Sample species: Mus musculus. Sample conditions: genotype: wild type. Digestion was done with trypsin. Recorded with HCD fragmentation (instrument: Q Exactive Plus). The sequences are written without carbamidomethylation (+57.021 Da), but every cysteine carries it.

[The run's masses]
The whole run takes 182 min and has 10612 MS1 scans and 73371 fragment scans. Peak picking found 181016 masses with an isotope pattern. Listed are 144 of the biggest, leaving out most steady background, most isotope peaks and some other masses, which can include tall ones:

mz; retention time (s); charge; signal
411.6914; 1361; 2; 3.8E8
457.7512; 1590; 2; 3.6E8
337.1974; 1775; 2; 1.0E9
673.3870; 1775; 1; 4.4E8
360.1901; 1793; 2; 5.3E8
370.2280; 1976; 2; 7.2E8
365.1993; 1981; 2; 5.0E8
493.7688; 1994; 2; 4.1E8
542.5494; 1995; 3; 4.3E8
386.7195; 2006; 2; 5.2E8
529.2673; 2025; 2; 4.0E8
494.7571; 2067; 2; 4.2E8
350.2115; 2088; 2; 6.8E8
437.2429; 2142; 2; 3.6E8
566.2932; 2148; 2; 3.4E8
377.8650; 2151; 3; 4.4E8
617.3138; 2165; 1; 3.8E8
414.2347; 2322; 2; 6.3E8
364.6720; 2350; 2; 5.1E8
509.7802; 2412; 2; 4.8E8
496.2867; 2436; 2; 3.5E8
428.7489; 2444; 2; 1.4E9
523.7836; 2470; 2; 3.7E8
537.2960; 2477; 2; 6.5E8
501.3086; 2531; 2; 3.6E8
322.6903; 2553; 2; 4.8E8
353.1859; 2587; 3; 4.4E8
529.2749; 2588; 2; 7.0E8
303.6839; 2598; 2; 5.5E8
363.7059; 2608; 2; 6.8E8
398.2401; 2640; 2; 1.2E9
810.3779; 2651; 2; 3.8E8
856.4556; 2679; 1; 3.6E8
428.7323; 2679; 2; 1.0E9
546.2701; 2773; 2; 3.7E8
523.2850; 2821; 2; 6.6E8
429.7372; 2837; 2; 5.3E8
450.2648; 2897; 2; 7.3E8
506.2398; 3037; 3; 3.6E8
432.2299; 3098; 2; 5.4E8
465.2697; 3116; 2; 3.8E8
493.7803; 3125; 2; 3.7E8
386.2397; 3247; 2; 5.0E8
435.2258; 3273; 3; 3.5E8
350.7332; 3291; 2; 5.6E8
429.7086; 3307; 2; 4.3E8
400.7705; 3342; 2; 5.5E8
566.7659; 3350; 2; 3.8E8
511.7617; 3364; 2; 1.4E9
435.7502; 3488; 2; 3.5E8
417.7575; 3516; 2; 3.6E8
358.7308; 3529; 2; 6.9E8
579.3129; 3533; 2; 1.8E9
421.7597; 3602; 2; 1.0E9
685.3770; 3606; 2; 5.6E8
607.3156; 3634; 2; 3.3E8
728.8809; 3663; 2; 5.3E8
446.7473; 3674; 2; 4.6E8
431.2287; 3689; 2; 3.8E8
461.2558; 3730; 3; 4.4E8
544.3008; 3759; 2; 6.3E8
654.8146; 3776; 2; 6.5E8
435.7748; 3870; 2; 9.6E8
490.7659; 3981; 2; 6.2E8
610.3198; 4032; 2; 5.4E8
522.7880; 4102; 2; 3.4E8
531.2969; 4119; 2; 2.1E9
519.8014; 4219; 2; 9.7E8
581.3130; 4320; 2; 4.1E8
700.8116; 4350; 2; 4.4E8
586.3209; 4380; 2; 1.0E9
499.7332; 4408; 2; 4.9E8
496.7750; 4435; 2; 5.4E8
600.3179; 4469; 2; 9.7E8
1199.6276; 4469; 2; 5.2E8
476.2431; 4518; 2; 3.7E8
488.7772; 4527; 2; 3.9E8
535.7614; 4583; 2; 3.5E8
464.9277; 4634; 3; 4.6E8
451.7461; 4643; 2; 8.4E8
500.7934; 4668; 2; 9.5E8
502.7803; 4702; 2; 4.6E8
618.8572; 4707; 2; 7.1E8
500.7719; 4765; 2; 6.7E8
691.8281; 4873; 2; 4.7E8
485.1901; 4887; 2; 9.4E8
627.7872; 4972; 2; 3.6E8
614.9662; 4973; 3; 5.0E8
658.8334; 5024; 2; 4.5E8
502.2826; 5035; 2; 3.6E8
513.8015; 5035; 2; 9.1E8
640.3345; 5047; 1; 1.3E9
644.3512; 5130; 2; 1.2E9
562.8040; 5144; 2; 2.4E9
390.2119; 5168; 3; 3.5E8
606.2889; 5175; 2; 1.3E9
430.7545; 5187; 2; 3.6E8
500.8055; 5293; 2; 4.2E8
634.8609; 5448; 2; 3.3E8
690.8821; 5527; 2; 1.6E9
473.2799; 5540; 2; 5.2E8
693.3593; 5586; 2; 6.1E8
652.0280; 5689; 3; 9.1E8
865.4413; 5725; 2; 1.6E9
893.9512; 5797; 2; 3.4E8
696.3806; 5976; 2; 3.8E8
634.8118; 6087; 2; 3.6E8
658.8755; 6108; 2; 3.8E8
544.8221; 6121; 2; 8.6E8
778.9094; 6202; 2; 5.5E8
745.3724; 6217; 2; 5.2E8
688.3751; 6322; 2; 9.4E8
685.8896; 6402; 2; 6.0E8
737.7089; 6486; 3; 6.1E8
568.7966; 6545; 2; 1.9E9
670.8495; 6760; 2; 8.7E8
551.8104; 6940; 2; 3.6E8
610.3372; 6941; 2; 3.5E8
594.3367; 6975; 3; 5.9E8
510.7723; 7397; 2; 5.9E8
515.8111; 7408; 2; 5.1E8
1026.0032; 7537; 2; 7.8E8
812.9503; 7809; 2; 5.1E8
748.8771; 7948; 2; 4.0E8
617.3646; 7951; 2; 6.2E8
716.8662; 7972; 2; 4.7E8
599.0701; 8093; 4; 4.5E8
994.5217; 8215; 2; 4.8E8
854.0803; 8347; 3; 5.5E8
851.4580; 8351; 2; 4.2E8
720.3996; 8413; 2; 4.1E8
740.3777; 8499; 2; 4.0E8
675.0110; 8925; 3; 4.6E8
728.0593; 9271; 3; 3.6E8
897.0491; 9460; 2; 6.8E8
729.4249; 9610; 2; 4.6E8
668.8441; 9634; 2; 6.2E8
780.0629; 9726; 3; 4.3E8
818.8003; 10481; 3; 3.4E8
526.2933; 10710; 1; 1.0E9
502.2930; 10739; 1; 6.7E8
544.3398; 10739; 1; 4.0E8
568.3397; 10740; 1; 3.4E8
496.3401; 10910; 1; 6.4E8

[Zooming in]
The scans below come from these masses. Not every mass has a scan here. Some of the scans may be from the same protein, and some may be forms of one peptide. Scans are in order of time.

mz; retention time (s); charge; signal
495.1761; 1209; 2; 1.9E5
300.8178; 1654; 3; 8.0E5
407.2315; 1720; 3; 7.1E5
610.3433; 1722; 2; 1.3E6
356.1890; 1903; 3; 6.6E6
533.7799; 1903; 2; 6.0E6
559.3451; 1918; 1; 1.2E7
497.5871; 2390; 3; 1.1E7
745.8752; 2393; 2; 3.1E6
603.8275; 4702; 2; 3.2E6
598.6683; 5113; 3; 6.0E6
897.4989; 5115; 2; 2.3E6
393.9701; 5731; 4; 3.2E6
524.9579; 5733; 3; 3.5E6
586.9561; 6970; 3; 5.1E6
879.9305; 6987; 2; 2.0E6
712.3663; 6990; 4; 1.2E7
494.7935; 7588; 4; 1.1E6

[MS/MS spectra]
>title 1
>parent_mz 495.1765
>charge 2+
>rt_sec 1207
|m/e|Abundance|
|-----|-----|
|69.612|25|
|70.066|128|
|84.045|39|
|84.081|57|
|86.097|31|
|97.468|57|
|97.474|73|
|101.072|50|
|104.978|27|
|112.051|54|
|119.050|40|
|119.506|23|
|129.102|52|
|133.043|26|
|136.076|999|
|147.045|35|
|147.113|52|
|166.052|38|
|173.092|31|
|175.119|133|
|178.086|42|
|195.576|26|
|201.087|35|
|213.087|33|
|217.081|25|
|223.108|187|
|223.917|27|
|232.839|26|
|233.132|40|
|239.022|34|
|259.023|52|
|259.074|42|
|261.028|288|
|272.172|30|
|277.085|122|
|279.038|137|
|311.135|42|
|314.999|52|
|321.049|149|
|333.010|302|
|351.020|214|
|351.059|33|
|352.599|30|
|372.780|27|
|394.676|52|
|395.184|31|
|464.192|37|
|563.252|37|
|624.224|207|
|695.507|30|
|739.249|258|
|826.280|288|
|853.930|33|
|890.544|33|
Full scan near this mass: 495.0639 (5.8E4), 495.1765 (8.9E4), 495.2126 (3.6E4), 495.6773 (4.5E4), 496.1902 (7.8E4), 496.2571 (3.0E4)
Peptide call: YSDCCER - 85%
Source protein: Potassium voltage-gated channel subfamily A member 4 (Kcna4, Q61423)
Explained peaks: imm. Y (136.076), y6 (826.280), y5 (739.249), y4 (624.224), a2 (223.108), y1 (175.119), imm. E-18 (84.045), y3 (464.192), imm. C(cam) (133.043)

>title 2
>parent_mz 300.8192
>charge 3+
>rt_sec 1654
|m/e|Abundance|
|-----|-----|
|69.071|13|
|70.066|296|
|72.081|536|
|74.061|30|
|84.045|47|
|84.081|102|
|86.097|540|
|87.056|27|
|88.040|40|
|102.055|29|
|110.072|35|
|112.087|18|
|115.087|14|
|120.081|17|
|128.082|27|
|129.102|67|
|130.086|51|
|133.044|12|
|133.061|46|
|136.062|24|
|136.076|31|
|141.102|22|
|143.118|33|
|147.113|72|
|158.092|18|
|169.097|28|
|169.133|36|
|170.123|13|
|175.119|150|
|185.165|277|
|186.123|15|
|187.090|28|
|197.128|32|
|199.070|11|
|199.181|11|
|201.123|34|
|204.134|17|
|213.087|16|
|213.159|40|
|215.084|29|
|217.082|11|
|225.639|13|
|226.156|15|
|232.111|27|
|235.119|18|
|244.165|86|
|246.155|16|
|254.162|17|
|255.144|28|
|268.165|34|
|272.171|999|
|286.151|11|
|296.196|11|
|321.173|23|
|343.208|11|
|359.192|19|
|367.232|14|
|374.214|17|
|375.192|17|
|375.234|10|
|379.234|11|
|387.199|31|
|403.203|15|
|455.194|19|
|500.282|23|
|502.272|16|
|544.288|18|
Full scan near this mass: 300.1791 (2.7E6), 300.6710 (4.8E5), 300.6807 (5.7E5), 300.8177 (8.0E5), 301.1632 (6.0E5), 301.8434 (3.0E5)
Peptide call: CVPPHYK - 35%
Source protein: Mitochondrial import inner membrane translocase subunit Tim10 (Timm10, P62073), if the peptide is right
Explained peaks: imm. V (72.081), imm. P (70.066), imm. K-17 (84.081), y1 (147.113), y1-18 (129.102), y1-17 (130.086), imm. H (110.072), imm. Y (136.076), y1^2 (74.061), a2 (232.111), y5^2 (321.173), y4 (544.288), a1 (133.044)

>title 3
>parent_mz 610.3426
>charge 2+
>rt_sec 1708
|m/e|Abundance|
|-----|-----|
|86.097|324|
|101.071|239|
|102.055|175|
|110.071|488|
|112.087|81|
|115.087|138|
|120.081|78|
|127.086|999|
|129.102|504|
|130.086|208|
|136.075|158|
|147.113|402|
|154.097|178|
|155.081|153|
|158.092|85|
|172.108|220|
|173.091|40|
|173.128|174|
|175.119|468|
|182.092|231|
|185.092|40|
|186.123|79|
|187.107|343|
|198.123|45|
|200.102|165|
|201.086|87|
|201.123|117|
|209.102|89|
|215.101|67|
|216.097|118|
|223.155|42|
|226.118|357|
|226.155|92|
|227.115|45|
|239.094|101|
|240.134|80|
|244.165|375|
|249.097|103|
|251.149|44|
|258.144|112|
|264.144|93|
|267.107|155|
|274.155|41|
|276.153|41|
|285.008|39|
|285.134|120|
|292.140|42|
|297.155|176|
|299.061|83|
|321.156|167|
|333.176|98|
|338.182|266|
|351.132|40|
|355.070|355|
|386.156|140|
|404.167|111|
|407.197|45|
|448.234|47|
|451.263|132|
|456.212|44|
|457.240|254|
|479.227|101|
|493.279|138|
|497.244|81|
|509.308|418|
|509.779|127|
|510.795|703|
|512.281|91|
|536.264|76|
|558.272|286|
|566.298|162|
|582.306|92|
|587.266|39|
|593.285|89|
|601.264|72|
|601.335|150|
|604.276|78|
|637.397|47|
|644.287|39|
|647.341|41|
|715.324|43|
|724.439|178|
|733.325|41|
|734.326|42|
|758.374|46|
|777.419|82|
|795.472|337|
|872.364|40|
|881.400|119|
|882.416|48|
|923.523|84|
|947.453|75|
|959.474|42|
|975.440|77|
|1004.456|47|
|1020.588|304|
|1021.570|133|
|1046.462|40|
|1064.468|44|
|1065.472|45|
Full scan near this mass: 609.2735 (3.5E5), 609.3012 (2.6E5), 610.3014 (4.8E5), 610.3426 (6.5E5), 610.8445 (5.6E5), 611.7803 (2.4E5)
Peptide call: QAPQASKPPAPK - 99%
Source protein: Oxidation resistance protein 1 (Oxr1, Q4KMM3)
Explained peaks: y10^2 (510.795), y1-18 (129.102), y5 (509.308), y1 (147.113), y2 (244.165), y8 (795.472), y10 (1020.588), a1 (101.071), b2-18 (182.092), a2 (172.108), y1-17 (130.086), y7 (724.439), b3 (297.155), b2 (200.102), parent-18^2 (601.335), b5-17 (479.227), y2-18 (226.155), internal PQASK (512.281), y9 (923.523), y6 (637.397)

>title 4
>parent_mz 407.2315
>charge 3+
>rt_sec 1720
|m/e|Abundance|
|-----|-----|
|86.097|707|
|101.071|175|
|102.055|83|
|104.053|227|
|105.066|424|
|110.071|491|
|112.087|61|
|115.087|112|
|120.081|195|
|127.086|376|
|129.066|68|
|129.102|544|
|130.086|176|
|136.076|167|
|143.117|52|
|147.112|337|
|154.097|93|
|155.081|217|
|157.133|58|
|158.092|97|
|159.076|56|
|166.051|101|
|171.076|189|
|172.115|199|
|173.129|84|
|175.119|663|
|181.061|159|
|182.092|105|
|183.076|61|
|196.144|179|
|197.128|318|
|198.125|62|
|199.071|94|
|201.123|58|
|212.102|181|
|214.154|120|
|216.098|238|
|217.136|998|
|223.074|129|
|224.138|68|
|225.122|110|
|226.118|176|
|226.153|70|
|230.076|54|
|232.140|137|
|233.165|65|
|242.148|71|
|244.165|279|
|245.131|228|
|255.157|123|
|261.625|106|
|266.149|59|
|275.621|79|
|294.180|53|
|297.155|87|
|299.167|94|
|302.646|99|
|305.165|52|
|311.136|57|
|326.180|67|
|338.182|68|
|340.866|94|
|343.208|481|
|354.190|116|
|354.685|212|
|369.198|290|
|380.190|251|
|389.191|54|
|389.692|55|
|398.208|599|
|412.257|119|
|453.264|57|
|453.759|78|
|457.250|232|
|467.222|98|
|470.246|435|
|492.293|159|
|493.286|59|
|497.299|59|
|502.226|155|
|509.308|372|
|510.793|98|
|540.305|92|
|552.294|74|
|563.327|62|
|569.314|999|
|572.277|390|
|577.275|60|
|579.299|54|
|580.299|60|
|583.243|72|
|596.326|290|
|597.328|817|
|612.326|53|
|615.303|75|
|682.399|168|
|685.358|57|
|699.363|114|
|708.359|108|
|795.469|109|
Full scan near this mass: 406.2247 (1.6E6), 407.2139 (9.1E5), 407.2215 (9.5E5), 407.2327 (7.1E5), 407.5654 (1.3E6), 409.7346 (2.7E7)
The same neutral mass as scan 3, in a different charge state and at about the same time. Shared peaks include scan 3's b3, y1, y2, y5, y8 and y10^2.
Peptide call: QAPQASKPPAPK - 90%
Source protein: Oxidation resistance protein 1 (Oxr1, Q4KMM3)
Explained peaks: y1-18 (129.102), y5 (509.308), y1 (147.112), y2 (244.165), y1-17 (130.086), a1 (101.071), y5^2 (255.157), y4 (412.257), y8 (795.469), b2-18 (182.092), y10^2 (510.793), y10^3 (340.866), b3 (297.155), y9-17^2 (453.759), y2-18 (226.153), b2-17 (183.076), y9-18^2 (453.264)

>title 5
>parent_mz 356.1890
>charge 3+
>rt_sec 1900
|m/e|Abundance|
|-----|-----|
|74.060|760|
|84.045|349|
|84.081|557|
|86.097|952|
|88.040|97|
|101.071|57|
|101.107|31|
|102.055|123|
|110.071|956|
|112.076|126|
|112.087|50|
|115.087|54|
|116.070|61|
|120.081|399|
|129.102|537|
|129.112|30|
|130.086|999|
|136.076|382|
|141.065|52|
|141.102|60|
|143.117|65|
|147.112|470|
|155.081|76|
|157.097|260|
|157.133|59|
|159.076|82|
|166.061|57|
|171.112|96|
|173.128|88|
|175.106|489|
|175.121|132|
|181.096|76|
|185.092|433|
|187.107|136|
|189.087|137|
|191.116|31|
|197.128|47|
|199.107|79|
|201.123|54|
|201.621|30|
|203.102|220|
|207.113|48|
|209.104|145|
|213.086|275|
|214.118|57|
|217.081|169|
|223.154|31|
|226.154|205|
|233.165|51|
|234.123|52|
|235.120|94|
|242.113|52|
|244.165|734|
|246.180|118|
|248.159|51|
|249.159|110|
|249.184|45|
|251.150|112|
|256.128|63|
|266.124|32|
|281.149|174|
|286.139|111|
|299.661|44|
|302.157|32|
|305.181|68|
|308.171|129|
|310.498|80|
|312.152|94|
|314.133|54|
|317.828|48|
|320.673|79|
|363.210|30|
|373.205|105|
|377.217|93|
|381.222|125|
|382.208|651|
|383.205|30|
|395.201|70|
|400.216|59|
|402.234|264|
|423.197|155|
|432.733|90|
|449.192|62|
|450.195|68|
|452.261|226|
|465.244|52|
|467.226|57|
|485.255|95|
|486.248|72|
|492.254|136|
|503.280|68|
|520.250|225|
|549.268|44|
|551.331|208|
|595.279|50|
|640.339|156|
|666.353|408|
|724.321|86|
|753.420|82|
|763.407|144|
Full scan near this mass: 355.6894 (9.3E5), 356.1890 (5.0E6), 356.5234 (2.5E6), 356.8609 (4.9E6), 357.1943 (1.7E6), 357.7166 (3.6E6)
Peptide call: TTTPDVAHPK - 99%
Source protein: Oxidation resistance protein 1 (Oxr1, Q4KMM3)
Explained peaks: y1-17 (130.086), imm. H (110.071), y1^2 (74.060), y2 (244.165), y7^2 (382.208), imm. K-17 (84.081), y1-18 (129.102), a2 (175.106), y1 (147.112), b2-18 (185.092), y6 (666.353), internal PD (213.086), y4 (452.261), internal PDVAH (520.250), b2 (203.102), y5 (551.331), y2-18 (226.154), internal DVAH (423.197), internal AH (209.104), y7 (763.407), internal VAH (308.171), y3 (381.222), b3-18 (286.139), y7-18^2 (373.205), imm. D (88.040), internal VA (171.112), internal PDV (312.152), internal HP (235.120), y8^2 (432.733), internal TP (199.107), internal TP-18 (181.096), internal VA-28 (143.117), internal TPD (314.133), imm. K (101.107), y3^2 (191.116)

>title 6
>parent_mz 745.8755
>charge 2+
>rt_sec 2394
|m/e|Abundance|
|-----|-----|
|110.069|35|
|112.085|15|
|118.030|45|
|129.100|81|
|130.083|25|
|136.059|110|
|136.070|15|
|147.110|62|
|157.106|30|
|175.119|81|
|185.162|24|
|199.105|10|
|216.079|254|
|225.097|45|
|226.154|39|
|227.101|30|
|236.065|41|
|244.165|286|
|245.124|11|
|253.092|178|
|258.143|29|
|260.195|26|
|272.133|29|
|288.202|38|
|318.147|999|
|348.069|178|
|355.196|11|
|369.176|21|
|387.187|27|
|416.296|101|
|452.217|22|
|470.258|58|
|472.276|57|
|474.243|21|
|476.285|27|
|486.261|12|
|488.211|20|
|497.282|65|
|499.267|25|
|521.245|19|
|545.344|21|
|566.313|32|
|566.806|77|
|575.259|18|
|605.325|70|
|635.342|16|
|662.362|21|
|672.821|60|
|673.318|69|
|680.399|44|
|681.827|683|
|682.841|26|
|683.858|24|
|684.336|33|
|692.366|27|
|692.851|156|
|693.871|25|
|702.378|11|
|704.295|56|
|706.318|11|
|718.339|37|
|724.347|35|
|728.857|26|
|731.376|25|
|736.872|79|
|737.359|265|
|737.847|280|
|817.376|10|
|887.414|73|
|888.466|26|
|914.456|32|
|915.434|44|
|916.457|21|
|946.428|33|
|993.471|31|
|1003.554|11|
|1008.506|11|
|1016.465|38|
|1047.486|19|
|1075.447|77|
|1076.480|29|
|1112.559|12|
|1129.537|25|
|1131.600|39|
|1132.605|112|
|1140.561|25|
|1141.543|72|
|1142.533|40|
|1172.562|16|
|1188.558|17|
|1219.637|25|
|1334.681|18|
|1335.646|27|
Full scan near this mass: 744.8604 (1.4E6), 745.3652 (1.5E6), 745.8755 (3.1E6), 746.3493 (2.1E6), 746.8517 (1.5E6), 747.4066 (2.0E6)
Peptide call: RDSETEVEELRK - 99%
Source protein: Oxidation resistance protein 1 (Oxr1, Q4KMM3)
Explained peaks: parent-17^2 (737.359), y9 (1132.605), y3 (416.296), parent-18^2 (736.872), y9^2 (566.806), b9 (1075.447), b11^2+i (673.318), y1 (147.110), b11^2 (672.821), b8 (946.428), b2 (272.133), y10 (1219.637), y4 (545.344), b4 (488.211), b10 (1188.558), y8 (1003.554), b7 (817.376)

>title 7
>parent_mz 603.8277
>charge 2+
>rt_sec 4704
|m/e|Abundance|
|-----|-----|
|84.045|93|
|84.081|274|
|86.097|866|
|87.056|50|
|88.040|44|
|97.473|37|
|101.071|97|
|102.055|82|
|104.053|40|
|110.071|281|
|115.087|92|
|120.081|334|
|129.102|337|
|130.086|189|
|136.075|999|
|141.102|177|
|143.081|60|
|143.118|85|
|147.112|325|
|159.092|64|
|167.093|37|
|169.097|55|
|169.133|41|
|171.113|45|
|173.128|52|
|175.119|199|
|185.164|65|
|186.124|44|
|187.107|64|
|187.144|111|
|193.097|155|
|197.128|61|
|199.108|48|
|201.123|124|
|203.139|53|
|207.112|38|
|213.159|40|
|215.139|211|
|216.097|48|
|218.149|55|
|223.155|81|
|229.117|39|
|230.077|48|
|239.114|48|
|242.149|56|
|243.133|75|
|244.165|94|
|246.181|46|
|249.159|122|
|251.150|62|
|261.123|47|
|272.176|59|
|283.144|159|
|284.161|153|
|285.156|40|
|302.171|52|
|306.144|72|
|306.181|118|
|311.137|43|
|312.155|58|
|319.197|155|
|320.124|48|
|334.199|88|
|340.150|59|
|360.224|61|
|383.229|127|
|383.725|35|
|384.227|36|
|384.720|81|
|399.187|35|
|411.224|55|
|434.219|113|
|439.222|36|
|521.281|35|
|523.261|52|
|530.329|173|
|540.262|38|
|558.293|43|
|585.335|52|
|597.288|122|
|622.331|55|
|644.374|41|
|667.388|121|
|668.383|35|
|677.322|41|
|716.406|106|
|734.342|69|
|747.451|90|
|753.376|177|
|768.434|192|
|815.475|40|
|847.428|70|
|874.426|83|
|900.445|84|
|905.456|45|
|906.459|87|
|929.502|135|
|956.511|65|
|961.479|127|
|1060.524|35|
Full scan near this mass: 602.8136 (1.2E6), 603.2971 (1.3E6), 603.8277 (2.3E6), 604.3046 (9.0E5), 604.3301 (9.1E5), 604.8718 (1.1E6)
Peptide call: [Gln->pyro-Glu]-QDLVTHGINVK - 99%
Source protein: Probable cysteine--tRNA ligase, mitochondrial (Cars2, Q8BYM8)
Explained peaks: imm. L/I (86.097), y1-18 (129.102), y1 (147.112), imm. H (110.071), imm. K-17 (84.081), y7 (768.434), y1-17 (130.086), y5 (530.329), b9 (961.479), y6 (667.388), imm. Q (101.071), a1 (84.045), y6^2 (334.199), y7^2 (384.720), b8 (847.428), b7 (734.342), y3 (360.224), b3 (340.150), a3 (312.155), a4 (411.224), imm. N (87.056), y2 (246.181), imm. D (88.040), b6 (677.322), internal GIN (285.156), b5 (540.262), b4 (439.222)

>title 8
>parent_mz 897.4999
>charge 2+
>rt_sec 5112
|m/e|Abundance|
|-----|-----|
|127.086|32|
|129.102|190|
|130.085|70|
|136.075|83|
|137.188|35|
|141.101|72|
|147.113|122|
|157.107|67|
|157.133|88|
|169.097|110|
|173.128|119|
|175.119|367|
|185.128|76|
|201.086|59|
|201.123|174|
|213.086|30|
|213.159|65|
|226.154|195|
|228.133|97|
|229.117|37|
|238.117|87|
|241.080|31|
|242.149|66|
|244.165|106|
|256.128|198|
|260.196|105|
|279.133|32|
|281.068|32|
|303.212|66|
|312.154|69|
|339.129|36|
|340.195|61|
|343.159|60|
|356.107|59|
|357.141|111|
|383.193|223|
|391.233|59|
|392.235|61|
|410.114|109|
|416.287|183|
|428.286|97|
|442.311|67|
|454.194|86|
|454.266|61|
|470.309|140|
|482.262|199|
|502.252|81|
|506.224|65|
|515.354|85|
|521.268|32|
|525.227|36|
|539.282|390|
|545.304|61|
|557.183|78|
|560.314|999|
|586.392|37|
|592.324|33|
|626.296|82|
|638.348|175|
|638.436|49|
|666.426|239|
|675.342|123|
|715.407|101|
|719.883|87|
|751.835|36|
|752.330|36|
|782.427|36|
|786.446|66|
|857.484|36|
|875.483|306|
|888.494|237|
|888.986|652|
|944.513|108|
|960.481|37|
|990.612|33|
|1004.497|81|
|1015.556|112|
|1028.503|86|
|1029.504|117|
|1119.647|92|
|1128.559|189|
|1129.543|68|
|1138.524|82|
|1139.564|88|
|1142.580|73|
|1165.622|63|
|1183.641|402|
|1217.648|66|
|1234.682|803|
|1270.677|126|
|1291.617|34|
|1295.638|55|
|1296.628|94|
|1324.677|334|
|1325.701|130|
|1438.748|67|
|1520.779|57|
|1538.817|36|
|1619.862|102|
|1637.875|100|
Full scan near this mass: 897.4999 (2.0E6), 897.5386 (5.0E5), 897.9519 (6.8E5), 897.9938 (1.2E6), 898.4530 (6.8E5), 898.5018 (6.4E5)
Peptide call: RVTIPVPAGVEDGQTVR - 99%
Source protein: DnaJ homolog subfamily A member 3, mitochondrial (Dnaja3, Q99M87)
Explained peaks: y5 (560.314), b12 (1234.682), parent-17^2 (888.986), y1 (175.119), y13 (1324.677), b6 (666.426), parent-18^2 (888.494), y11 (1128.559), b4 (470.309), y6 (675.342), b16 (1619.862), y16 (1637.875), internal AGV (228.133), b11 (1119.647), a4 (442.311), y1-18 (157.107), b12-17 (1217.648), b3-17 (340.195), b15 (1520.779), a6 (638.436), y9 (960.481), y15 (1538.817), b10 (990.612)

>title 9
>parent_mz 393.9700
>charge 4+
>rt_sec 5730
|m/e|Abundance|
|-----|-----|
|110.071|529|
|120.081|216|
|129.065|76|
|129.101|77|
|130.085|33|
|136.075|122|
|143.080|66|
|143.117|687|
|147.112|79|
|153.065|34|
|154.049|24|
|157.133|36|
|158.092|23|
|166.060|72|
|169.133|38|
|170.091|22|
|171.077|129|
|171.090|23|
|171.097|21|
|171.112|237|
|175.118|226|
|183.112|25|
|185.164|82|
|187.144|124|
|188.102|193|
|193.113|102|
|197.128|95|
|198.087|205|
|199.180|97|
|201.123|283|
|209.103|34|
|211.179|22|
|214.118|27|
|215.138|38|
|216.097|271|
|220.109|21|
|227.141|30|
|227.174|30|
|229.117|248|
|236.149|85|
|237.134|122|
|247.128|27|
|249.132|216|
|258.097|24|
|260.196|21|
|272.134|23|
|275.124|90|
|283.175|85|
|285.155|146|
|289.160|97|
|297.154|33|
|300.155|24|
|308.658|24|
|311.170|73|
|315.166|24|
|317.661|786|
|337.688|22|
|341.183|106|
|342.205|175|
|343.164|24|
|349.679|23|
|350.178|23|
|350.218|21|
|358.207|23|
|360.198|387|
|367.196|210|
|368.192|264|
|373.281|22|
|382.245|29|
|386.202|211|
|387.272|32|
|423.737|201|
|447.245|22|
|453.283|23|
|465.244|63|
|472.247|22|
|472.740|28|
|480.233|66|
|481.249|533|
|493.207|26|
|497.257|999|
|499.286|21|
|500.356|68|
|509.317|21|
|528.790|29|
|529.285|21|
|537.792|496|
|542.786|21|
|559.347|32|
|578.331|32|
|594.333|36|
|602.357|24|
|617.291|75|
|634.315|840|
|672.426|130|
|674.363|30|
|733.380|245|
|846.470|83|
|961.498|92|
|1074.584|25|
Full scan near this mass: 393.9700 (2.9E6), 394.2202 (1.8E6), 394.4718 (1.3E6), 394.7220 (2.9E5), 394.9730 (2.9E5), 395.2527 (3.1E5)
Peptide call: AVNTILDLVHHANR - 99%
Source protein: Probable cysteine--tRNA ligase, mitochondrial (Cars2, Q8BYM8)
Explained peaks: y4 (497.257), y5 (634.315), y5^2 (317.661), a2 (143.117), y8^2 (481.249), imm. H (110.071), y9^2 (537.792), y3 (360.198), internal LD-28 (201.123), internal NT (216.097), b4-18 (368.192), internal LD (229.117), y6 (733.380), b2 (171.112), y1 (175.118), y4^2 (249.132), b4 (386.202), y6^2 (367.196), internal NT-18 (198.087), y7^2 (423.737), internal NT-28 (188.102), b3 (285.155), internal TI-28 (187.144), internal VH (237.134), internal IL-28 (199.180), y2 (289.160), internal TI-18 (197.128), y8 (961.498), internal HH (275.124), y7 (846.470), y5-17 (617.291), y4-17 (480.233), internal DLVH (465.244), internal TI (215.138), y10^2 (594.333), internal HA (209.103), internal VNT-18 (297.154), internal IL (227.174), y9-18^2 (528.790), y8-17^2 (472.740), internal VN (214.118), internal HH-28 (247.128), y9 (1074.584), internal VNT (315.166), a4 (358.207), y1-17 (158.092), y2-17 (272.134), y8-18^2 (472.247), b5 (499.286), internal LVH (350.218)

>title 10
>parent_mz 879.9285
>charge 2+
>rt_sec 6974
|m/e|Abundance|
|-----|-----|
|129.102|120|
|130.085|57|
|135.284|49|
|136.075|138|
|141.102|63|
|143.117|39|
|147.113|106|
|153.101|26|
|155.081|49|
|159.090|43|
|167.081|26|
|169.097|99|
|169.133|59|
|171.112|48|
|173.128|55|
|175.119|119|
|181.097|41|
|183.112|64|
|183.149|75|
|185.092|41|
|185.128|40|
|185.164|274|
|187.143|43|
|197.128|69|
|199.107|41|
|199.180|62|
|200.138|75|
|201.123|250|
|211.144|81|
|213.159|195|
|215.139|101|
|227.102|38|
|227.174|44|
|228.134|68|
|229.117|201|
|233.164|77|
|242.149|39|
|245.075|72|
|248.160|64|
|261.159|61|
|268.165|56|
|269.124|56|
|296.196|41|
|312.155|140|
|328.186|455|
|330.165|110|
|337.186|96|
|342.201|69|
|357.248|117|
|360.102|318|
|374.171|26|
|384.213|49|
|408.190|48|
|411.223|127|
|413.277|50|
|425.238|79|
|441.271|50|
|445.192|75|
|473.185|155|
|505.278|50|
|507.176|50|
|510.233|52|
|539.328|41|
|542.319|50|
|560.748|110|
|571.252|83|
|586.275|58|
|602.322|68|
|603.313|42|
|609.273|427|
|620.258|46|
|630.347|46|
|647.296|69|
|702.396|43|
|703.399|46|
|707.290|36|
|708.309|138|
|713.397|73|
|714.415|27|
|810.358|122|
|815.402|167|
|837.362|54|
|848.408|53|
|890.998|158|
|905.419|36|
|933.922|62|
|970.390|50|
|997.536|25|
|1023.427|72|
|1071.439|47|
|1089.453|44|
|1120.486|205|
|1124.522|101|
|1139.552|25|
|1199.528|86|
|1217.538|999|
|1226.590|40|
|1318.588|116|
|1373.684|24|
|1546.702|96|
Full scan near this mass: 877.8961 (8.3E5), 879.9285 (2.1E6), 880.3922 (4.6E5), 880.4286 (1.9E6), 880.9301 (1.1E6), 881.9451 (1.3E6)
Peptide call: VIDLTPPWEHYCTK - 99%
Source protein: Auxilin (Dnajc6, Q80TZ3)
Explained peaks: y9 (1217.538), b3 (328.186), y9^2 (609.273), a2 (185.164), internal ID-28 (201.123), y8 (1120.486), internal ID (229.117), b2 (213.159), internal DLT-18 (312.155), y5 (708.309), imm. Y (136.075), internal PPWEHY (810.358), y1-18 (129.102), y10 (1318.588), y8^2 (560.748), internal DLT (330.165), y1 (147.113), internal LT (215.139), y12 (1546.702), y9-18 (1199.528), y4 (571.252), y7 (1023.427), internal IDL (342.201), internal PPWEH (647.296), internal LT-18 (197.128), y2 (248.160), y1-17 (130.085), y6 (837.362), internal PPWE (510.233), b5 (542.319), a4 (413.277), b4 (441.271), internal TP-28 (171.112), y3 (408.190), internal LT-28 (187.143), imm. W (159.090), internal TP-18 (181.097), internal TP (199.107)

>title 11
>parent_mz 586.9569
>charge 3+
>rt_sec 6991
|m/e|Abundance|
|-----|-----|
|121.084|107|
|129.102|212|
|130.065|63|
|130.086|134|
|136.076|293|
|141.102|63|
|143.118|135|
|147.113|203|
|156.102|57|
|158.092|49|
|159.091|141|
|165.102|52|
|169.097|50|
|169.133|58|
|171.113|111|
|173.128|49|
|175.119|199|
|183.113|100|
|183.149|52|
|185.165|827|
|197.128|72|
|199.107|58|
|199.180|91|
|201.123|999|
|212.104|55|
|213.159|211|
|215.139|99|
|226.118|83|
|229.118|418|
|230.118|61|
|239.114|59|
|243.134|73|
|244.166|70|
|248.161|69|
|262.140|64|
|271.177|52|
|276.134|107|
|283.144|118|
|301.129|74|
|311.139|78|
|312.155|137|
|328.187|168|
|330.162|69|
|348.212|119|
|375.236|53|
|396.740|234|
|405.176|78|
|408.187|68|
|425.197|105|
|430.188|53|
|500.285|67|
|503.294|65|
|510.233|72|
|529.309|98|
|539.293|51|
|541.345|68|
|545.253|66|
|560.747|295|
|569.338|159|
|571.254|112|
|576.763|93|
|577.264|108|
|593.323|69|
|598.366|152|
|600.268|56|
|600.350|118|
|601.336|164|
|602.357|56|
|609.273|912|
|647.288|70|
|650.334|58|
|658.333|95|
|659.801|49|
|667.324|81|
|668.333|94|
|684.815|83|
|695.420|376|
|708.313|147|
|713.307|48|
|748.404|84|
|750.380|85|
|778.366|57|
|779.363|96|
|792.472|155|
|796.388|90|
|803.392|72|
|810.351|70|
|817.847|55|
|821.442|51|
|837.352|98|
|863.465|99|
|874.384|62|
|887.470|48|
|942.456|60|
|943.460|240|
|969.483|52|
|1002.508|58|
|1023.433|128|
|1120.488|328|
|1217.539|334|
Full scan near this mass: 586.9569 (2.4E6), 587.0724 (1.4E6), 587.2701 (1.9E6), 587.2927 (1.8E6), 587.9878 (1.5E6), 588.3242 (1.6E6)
Same neutral mass as scan 10, in a different charge state and at about the same time. The peaks in common include that scan's y4, y5, y6, y7, y8, y8^2, y9 and y9^2.
Peptide call: VIDLTPPWEHYCTK - 99%
Source protein: Auxilin (Dnajc6, Q80TZ3)
Explained peaks: y9^2 (609.273), a2 (185.165), y9 (1217.539), y8 (1120.488), y8^2 (560.747), imm. Y (136.076), y1-18 (129.102), b2 (213.159), y1 (147.113), b3 (328.187), y5 (708.313), imm. W (159.091), y1-17 (130.086), y7 (1023.433), y4 (571.254), y6 (837.352), internal PPWE (510.233), internal PPWEHY (810.351), y2 (248.161), y3 (408.187), y9-18^2 (600.268), y10^2 (659.801), internal PWEHY (713.307)

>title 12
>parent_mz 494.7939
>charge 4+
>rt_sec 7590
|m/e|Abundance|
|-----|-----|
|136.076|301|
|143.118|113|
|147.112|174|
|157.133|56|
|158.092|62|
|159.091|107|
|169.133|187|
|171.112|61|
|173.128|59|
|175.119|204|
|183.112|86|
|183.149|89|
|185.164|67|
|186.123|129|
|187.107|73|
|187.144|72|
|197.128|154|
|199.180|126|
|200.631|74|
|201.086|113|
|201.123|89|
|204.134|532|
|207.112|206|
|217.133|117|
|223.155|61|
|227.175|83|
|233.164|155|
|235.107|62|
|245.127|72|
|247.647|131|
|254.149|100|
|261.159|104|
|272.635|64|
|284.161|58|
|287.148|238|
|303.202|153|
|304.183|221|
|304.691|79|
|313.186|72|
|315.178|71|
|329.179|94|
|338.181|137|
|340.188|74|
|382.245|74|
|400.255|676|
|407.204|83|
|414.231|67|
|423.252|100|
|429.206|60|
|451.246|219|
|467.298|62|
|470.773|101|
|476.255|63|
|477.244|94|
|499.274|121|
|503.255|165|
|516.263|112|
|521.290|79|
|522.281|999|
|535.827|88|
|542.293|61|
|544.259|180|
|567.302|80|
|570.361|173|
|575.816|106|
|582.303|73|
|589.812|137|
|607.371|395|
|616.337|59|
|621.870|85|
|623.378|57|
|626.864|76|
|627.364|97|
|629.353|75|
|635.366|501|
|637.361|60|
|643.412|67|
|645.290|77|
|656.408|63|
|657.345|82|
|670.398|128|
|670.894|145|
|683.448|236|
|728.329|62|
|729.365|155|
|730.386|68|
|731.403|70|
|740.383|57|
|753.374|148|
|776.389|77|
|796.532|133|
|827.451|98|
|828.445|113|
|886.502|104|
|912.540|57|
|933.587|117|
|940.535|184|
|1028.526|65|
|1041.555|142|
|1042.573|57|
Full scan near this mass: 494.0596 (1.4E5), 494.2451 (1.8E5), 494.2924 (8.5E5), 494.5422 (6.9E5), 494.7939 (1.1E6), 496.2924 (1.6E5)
Peptide call: FRFALPTAHHILGLPVGK as its M+2 isotope - 99%
Source protein: NADH-cytochrome b5 reductase 1 (Cyb5r1, Q9DB73)
Explained peaks: b4 (522.281), y4 (400.255), y2 (204.134), b5 (635.366), a5 (607.371), b2-17 (287.148), y7 (683.448), b3 (451.246), internal PV-28 (169.133), internal PTAHH (544.259), y1 (147.112), y6 (570.361), internal PV (197.128), y3 (303.202), y13^2+i (670.894), b9 (1041.555), b10^2 (589.812), y8 (796.532), y2-18 (186.123), y13^2 (670.398), internal IL-28 (199.180), y9 (933.587), internal LG-28 (143.118), b8-18 (886.502), internal PVG (254.149), a3 (423.252), y10^2 (535.827), y12^2 (621.870), internal IL (227.175), internal PTAH (407.204), internal PTAHHI (657.345), b9^2 (521.290), y4^2 (200.631), y4-18 (382.245), y2-17 (187.107), b13^2 (731.403), y9^2 (467.298), internal LG (171.112)

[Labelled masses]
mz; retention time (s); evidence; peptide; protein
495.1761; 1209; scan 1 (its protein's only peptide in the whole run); YSDCCER; Kcna4 (rests on one peptide)
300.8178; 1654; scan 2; CVPPHYK (only a guess); Timm10, if the peptide is right
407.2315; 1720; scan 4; QAPQASKPPAPK; Oxr1
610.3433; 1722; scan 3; QAPQASKPPAPK; Oxr1
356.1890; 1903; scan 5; TTTPDVAHPK; Oxr1
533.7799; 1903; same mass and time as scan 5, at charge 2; TTTPDVAHPK; Oxr1
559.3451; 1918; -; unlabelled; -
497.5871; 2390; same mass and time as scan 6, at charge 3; RDSETEVEELRK; Oxr1
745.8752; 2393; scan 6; RDSETEVEELRK; Oxr1
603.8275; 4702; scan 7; [Gln->pyro-Glu]-QDLVTHGINVK; Cars2
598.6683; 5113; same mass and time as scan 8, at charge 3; RVTIPVPAGVEDGQTVR; Dnaja3
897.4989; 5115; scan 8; RVTIPVPAGVEDGQTVR; Dnaja3
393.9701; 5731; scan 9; AVNTILDLVHHANR; Cars2
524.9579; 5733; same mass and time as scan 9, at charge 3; AVNTILDLVHHANR; Cars2
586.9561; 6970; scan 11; VIDLTPPWEHYCTK; Dnajc6
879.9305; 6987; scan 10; VIDLTPPWEHYCTK; Dnajc6
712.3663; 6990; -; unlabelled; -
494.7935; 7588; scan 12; FRFALPTAHHILGLPVGK as its M+2 isotope; Cyb5r1

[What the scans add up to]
- Scans 3, 4, 5 and 6: 3 peptides of Oxidation resistance protein 1 (Oxr1, Q4KMM3). These scans cover residues 32-43, 174-183 and 486-497 of its 866 residues.
- Scans 7 and 9: 2 peptides of Probable cysteine--tRNA ligase, mitochondrial (Cars2, Q8BYM8). These scans cover residues 404-417 and 516-526 of its 551 residues.